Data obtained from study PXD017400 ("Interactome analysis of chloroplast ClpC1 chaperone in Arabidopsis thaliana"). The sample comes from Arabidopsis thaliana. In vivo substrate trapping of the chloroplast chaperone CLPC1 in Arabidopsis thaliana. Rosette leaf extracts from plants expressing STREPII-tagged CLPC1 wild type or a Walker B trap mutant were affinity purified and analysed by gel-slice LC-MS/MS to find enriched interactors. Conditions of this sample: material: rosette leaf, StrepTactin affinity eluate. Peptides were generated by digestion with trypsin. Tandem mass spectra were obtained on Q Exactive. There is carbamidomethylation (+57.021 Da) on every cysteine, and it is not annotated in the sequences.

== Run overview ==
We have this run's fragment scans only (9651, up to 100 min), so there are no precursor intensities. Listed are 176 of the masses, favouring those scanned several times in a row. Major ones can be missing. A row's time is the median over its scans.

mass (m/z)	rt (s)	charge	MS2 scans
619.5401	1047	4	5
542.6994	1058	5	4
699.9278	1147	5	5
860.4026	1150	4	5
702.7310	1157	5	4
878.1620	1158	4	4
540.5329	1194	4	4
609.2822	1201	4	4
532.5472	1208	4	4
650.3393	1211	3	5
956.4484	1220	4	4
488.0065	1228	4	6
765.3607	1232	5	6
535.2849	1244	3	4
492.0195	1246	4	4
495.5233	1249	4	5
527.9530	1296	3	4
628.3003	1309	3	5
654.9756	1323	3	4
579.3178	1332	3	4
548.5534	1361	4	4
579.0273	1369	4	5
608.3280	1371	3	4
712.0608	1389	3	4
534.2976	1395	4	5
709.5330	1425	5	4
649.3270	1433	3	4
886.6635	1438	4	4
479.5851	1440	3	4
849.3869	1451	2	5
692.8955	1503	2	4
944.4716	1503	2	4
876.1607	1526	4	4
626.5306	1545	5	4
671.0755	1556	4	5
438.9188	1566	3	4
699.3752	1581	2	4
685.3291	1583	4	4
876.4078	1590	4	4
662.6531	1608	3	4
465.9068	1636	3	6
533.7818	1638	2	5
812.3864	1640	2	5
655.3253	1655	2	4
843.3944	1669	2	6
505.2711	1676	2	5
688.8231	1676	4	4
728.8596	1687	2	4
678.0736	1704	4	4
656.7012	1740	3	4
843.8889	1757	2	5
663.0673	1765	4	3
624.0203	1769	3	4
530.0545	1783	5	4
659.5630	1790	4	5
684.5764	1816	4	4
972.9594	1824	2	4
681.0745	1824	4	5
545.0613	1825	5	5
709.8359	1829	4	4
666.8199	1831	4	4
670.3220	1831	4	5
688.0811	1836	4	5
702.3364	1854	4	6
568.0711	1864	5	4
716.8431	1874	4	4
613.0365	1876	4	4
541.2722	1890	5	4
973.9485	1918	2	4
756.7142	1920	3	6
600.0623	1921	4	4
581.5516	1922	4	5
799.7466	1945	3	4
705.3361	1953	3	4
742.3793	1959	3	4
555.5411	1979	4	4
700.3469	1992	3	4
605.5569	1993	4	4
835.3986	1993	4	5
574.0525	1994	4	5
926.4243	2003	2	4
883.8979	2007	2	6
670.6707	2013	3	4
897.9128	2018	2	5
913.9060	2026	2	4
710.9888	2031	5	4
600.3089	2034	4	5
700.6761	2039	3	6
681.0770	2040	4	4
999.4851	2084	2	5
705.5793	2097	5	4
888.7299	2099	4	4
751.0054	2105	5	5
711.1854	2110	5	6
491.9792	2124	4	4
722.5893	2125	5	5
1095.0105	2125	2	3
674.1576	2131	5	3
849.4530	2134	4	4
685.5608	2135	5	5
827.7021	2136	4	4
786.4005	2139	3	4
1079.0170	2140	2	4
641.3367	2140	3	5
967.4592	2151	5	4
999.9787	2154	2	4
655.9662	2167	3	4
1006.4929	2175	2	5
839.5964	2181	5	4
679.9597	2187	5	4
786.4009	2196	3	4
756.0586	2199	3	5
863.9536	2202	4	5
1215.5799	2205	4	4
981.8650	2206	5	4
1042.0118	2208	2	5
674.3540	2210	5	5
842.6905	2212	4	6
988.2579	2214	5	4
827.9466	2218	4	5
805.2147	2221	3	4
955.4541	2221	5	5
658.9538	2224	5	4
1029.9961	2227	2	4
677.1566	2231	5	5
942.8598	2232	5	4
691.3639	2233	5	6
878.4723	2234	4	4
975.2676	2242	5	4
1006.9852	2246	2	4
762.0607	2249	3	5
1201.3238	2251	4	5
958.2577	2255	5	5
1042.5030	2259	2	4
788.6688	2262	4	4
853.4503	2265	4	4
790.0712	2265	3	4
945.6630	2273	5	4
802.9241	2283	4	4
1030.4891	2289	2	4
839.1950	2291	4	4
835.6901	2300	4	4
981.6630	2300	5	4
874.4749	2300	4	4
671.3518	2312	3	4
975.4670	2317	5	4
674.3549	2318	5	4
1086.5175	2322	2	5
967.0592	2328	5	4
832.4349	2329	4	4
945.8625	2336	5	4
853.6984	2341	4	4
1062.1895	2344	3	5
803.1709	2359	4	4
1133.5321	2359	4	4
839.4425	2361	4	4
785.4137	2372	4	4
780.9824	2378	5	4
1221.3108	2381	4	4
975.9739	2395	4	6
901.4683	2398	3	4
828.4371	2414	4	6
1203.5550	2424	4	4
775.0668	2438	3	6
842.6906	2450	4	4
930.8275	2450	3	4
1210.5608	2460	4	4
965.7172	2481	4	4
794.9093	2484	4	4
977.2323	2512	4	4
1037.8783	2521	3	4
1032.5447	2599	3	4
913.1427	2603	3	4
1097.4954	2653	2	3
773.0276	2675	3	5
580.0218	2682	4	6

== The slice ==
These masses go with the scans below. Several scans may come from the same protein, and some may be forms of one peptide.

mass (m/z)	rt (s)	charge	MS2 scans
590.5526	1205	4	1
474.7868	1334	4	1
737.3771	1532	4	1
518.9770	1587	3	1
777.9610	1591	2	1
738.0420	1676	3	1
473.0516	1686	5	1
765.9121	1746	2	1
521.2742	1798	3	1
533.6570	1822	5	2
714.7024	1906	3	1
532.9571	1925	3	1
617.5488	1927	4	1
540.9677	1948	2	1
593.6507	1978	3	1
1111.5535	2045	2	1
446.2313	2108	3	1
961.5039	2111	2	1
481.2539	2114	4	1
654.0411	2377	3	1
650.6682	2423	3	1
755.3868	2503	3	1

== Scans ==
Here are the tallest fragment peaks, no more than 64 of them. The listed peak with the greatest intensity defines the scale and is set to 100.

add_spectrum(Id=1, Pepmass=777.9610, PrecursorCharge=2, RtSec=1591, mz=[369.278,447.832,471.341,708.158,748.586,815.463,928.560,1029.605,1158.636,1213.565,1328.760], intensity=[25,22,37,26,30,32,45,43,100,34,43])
Match: LLAVETLTENPKVK [strong, 90%]
Ions assigned: 471.341 y4, 815.463 y7, 928.560 y8, 1029.605 y9, 1158.636 y10, 1328.760 y12

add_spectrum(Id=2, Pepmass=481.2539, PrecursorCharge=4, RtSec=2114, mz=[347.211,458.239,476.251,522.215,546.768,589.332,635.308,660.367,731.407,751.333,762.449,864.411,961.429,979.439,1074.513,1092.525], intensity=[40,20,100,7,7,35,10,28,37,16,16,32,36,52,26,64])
Match: EVTGAKYDDLVAAIETAR [strong, 90%]
Ions assigned: 458.239 y4-H2O, 476.251 y4, 546.768 b10 2+, 589.332 y5, 660.367 y6, 731.407 y7, 864.411 b8, 961.429 b9-H2O, 979.439 b9, 1074.513 b10-H2O, 1092.525 b10

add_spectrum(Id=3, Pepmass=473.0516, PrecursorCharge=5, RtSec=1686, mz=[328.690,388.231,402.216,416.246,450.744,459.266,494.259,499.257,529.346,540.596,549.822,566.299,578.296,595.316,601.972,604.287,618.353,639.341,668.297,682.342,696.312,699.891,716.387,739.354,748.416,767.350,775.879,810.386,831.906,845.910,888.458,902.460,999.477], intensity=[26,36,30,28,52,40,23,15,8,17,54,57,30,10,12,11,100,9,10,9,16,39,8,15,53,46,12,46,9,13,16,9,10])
Match: VAFDRGGYPYHGRIEALAAAAR [strong, 90%]
Ions assigned: 388.231 y4, 459.266 y5, 549.822 y11 2+, 618.353 y12 2+, 682.342 b19 3+, 699.891 y13 2+, 748.416 y14 2+

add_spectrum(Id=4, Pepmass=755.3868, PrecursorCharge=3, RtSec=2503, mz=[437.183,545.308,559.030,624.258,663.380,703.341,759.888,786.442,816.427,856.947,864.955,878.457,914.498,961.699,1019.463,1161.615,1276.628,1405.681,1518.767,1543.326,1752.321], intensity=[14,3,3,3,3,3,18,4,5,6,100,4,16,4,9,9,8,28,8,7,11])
Match: SYWVPLIEDSCKQILDAAR [very strong, 99%]
Ions assigned: 437.183 b3, 545.308 y5, 703.341 y12 2+, 759.888 y13 2+, 786.442 y7, 816.427 y14 2+, 864.955 y15 2+, 914.498 y16 2+, 1161.615 y10, 1276.628 y11, 1405.681 y12, 1518.767 y13

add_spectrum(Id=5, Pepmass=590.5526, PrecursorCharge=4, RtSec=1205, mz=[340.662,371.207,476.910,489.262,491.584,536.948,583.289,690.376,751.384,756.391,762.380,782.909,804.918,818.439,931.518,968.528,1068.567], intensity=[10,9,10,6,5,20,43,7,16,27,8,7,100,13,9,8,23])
Match: KNQPDPAPSENLHIQKWNSR [strong, 90%]
Ions assigned: 371.207 b3, 476.910 b13 3+, 536.948 y13 3+, 583.289 b5, 690.376 y5, 751.384 b7, 756.391 y12 2+, 762.380 b14-H2O 2+, 804.918 y13 2+, 818.439 y6, 931.518 y7, 1068.567 y8

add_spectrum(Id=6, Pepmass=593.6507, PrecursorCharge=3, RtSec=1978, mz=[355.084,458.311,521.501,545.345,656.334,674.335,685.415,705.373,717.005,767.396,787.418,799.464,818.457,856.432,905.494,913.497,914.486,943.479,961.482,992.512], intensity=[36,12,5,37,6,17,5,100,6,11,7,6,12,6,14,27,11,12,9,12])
Match: SKVETELSSICSGILR [strong, 90%]
Ions assigned: 458.311 y4, 545.345 y5, 656.334 b6-H2O, 674.335 b6, 705.373 y6, 787.418 b7, 818.457 y7, 856.432 b8-H2O, 905.494 y8, 943.479 b9-H2O, 961.482 b9, 992.512 y9

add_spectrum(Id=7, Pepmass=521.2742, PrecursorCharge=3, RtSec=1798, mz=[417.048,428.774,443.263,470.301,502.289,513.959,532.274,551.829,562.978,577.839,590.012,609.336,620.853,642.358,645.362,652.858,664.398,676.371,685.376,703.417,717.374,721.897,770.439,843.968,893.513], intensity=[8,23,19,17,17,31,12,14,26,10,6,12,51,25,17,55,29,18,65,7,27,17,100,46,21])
Match: GAESDVM[Oxidation]GLLLRER [strong, 90%]
Ions assigned: 428.774 y7 2+, 502.289 y8 2+, 551.829 y9 2+, 609.336 y10 2+, 620.853 y11-CH4SO 2+, 652.858 y11 2+, 685.376 y12-CH4SO 2+, 717.374 y12 2+

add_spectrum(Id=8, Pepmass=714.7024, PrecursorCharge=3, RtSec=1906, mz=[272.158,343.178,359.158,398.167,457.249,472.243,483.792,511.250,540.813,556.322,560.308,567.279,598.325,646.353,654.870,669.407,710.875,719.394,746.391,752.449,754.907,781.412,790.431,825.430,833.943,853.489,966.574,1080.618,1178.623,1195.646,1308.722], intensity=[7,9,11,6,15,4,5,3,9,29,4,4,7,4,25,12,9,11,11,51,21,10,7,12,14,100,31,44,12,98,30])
Match: no reliable match

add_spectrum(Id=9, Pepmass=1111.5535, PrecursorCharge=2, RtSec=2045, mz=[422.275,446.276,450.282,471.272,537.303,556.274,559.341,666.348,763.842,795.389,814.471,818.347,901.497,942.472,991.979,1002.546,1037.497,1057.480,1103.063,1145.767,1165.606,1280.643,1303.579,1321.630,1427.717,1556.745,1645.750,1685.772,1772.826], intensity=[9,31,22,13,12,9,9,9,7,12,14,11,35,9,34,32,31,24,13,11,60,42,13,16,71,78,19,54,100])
Match: [Gln->pyro-Glu]-QKPISEEFDYTSGPTIEVAK [very strong, 99%]
Ions assigned: 537.303 b5, 559.341 y5, 666.348 b6, 795.389 b7, 814.471 y8, 901.497 y9, 942.472 b8, 991.979 y18 2+, 1002.546 y10, 1057.480 b9, 1165.606 y11, 1280.643 y12, 1303.579 b11-H2O, 1427.717 y13, 1556.745 y14, 1645.750 b15-H2O, 1685.772 y15, 1772.826 y16

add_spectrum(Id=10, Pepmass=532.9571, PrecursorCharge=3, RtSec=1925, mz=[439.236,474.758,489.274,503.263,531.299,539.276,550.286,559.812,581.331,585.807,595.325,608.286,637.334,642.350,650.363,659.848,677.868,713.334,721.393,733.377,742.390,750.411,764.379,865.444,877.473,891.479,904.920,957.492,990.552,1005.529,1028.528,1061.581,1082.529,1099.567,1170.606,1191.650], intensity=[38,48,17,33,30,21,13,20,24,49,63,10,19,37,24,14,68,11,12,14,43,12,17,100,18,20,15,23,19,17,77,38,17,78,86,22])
Match: IEALAAAAREHGLQF [very strong, 99%]
Ions assigned: 550.286 y10 2+, 585.807 y11 2+, 642.350 y12 2+, 677.868 y13 2+, 713.334 y6-NH3, 733.377 y14-H2O 2+, 742.390 y14 2+, 957.492 y8, 1028.528 y9, 1099.567 y10, 1170.606 y11

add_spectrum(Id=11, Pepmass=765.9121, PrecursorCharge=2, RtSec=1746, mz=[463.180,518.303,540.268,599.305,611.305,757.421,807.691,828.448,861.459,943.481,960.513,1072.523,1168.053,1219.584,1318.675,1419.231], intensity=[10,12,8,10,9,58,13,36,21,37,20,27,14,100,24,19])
Match: VLVFEDAPSGVQAAK [strong, 90%]
Ions assigned: 463.180 int(FEDA), 757.421 y8, 828.448 y9, 943.481 y10, 1072.523 y11, 1219.584 y12, 1318.675 y13

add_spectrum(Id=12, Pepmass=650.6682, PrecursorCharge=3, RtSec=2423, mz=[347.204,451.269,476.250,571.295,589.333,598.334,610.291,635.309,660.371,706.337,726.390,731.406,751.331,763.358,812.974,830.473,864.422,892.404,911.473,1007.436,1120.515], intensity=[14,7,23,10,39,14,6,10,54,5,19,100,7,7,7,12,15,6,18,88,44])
Match: [Formyl]-EVTGAKYDDLVAAIETAR [very weak, 25%] / EVT[Formyl]GAKYDDLVAAIETAR [very weak, 10%]
These differ only in where the modification sits.
Ions assigned (best match): 347.204 y3, 476.250 y4, 589.333 y5, 610.291 b11 2+, 660.371 y6, 731.406 y7, 830.473 y8, 892.404 b8, 1007.436 b9, 1120.515 b10

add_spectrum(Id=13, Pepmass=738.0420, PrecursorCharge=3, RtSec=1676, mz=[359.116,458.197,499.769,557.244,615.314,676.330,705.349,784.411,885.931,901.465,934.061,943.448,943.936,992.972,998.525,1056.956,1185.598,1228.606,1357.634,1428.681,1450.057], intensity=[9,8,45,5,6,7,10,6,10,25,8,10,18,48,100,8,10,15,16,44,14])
Match: VKVDENVAETEPPKWWER [very strong, 99%]
Ions assigned: 499.769 y7 2+, 676.330 y4, 784.411 b7, 885.931 y14 2+, 901.465 y6, 943.448 y15 2+, 992.972 y16 2+, 998.525 y7, 1228.606 y9, 1357.634 y10, 1428.681 y11

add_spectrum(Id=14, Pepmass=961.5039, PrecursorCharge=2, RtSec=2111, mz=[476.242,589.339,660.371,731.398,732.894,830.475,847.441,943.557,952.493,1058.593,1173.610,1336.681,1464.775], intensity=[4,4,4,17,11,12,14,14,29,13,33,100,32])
Same neutral mass as scan 2, in a different charge state and at about the same time. Shared peaks include that scan's y4, y5, y6 and y7.
Match: EVTGAKYDDLVAAIETAR [very strong, 99%]
Ions assigned: 476.242 y4, 589.339 y5, 660.371 y6, 731.398 y7, 732.894 y13 2+, 830.475 y8, 847.441 y16 2+, 943.557 y9, 952.493 parent-H2O 2+, 1058.593 y10, 1173.610 y11, 1336.681 y12, 1464.775 y13

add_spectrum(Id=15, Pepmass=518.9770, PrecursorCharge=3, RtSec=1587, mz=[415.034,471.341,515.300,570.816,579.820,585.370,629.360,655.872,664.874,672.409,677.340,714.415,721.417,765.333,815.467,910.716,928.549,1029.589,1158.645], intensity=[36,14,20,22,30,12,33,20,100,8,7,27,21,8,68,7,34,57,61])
The same neutral mass as scan 1, in a different charge state and at about the same time. The peaks in common include scan 1's y7, y8, y9 and y10.
Match: LLAVETLTENPKVK [very strong, 99%]
Ions assigned: 515.300 y9 2+, 570.816 y10-H2O 2+, 579.820 y10 2+, 585.370 y5, 629.360 y11 2+, 655.872 y12-H2O 2+, 664.874 y12 2+, 714.415 y6, 721.417 y13 2+, 815.467 y7, 928.549 y8, 1029.589 y9, 1158.645 y10

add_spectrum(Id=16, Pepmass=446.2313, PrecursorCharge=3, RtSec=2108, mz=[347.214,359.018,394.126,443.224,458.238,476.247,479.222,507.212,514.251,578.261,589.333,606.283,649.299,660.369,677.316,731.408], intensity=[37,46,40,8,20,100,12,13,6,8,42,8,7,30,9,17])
Against scan 2, the neutral mass is about 585.31 Da lighter. Recurring here: that scan's y4, y5, y6 and y7. Shifted by that mass: scan 2's b9 to 394.126 (b3 here), b10 to 507.212 (b4 here).
Match: YDDLVAAIETAR [very strong, 99%]
Ions assigned: 394.126 b3, 458.238 y4-H2O, 476.247 y4, 507.212 b4, 589.333 y5, 606.283 b5, 660.369 y6, 677.316 b6, 731.408 y7

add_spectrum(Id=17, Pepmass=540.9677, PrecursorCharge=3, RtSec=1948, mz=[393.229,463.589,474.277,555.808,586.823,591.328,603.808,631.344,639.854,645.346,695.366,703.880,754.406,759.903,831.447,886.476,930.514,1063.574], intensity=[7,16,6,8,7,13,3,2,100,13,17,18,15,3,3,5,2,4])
Match: LTQPAYVALRDAFR [very strong, 99%]
Ions assigned: 393.229 y3, 474.277 y8 2+, 555.808 y9 2+, 591.328 y10 2+, 631.344 y11-NH3 2+, 639.854 y11 2+, 695.366 y12-NH3 2+, 703.880 y12 2+, 754.406 y13 2+, 831.447 y7-NH3, 930.514 y8-NH3

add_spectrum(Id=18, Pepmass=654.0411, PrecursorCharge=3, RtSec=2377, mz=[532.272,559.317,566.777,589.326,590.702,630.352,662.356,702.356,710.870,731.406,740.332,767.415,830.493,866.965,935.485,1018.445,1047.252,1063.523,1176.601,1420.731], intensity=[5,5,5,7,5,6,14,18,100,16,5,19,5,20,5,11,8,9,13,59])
Match: ILSLLPFLNNQKQFER [strong, 90%]
Ions assigned: 532.272 y8 2+, 662.356 y10 2+, 702.356 y11-NH3 2+, 710.870 y11 2+, 767.415 y12 2+, 1063.523 y8, 1176.601 y9, 1420.731 y11

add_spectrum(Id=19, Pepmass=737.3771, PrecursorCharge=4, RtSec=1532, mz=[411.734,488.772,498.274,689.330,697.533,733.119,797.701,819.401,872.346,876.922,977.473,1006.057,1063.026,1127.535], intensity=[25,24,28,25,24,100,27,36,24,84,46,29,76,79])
Match: RLTGKHETASIDQFSWGVANRGCSIR [weak, 60%]
Ions assigned: 411.734 b7 2+, 488.772 b9-H2O 2+, 733.119 parent-NH3 4+, 797.701 y21 3+, 819.401 y14 2+, 876.922 y15 2+, 1063.026 y19 2+, 1127.535 y20 2+

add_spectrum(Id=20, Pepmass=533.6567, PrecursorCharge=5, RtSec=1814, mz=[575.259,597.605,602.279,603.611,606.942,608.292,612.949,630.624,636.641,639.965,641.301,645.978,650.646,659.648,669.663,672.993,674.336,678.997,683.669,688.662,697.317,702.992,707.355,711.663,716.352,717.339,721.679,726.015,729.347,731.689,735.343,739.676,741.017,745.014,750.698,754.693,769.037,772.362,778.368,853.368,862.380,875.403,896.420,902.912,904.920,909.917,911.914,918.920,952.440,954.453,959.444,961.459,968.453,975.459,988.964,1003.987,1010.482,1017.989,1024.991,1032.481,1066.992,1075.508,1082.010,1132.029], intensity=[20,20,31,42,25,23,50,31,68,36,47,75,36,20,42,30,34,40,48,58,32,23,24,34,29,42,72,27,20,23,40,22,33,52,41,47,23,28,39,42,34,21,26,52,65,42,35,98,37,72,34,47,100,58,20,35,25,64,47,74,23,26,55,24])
Match: not identified

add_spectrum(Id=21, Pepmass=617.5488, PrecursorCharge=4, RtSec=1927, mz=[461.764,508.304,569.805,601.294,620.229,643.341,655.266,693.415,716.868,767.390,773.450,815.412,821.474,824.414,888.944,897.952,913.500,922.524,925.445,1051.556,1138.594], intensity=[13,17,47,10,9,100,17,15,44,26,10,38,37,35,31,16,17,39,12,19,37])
Match: TVGGGDDAFNTFFSETGAGKHVPR [strong, 90%]
Ions assigned: 461.764 y9 2+, 508.304 y4, 569.805 y11 2+, 643.341 y12 2+, 655.266 b8-H2O, 693.415 y6, 716.868 y13 2+, 767.390 y14 2+, 815.412 y15-H2O 2+, 821.474 y8, 824.414 y15 2+, 888.944 y16-H2O 2+, 897.952 y16 2+, 922.524 y9, 1051.556 y10, 1138.594 y11

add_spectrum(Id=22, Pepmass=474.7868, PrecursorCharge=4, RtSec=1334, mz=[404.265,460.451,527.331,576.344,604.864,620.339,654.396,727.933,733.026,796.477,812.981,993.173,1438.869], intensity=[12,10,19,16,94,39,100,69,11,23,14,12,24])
Match: VATGLFVGLNKGHVVTKR [strong, 90%]
Ions assigned: 404.265 y3, 576.344 y10 2+, 604.864 y11 2+, 654.396 y12 2+, 727.933 y13 2+, 796.477 y7, 812.981 y15 2+

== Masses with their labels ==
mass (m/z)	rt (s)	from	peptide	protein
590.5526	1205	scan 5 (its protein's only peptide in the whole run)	KNQPDPAPSENLHIQKWNSR	hypothetical protein (A0A178W6J0) (rests on one peptide)
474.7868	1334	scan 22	VATGLFVGLNKGHVVTKR	RPL36C
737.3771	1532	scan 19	RLTGKHETASIDQFSWGVANRGCSIR (uncertain)	GLN2, if the peptide is right
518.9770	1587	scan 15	LLAVETLTENPKVK	TUFA
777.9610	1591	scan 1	LLAVETLTENPKVK	TUFA
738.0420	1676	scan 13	VKVDENVAETEPPKWWER	At4g29670
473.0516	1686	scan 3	VAFDRGGYPYHGRIEALAAAAR	RPL18
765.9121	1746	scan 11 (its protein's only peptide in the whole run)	VLVFEDAPSGVQAAK	GPP1 (rests on one peptide)
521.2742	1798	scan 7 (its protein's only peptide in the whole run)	GAESDVM[Oxidation]GLLLRER	CLPP4 (rests on one peptide)
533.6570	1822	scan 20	unknown	-
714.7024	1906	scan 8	unknown	-
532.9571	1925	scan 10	IEALAAAAREHGLQF	RPL18
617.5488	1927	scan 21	TVGGGDDAFNTFFSETGAGKHVPR	TUBA2 (or a close relative)
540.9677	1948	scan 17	LTQPAYVALRDAFR	F15G16.210
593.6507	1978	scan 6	SKVETELSSICSGILR	GRF8
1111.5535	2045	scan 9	[Gln->pyro-Glu]-QKPISEEFDYTSGPTIEVAK	RPL18
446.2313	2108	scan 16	YDDLVAAIETAR	At3g02730
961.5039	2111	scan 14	EVTGAKYDDLVAAIETAR	At3g02730
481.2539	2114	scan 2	EVTGAKYDDLVAAIETAR	At3g02730
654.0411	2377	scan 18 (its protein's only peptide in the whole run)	ILSLLPFLNNQKQFER	rps18 (rests on one peptide)
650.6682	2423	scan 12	[Formyl]-EVTGAKYDDLVAAIETAR (only a guess)	At3g02730, if the peptide is right
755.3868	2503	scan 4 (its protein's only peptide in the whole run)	SYWVPLIEDSCKQILDAAR	RPS10 (rests on one peptide)

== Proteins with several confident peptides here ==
- Scans 2, 14 and 16: 2 peptides of Thioredoxin F1, chloroplastic (At3g02730, Q9XFH8). These scans cover residues 156-173 of its 178 residues. Scan 12 may belong here too.
- Scans 3, 9 and 10: 3 peptides of Large ribosomal subunit protein uL18c (RPL18, Q9SX68). These scans cover residues 106-125 and 143-170 of its 170 residues.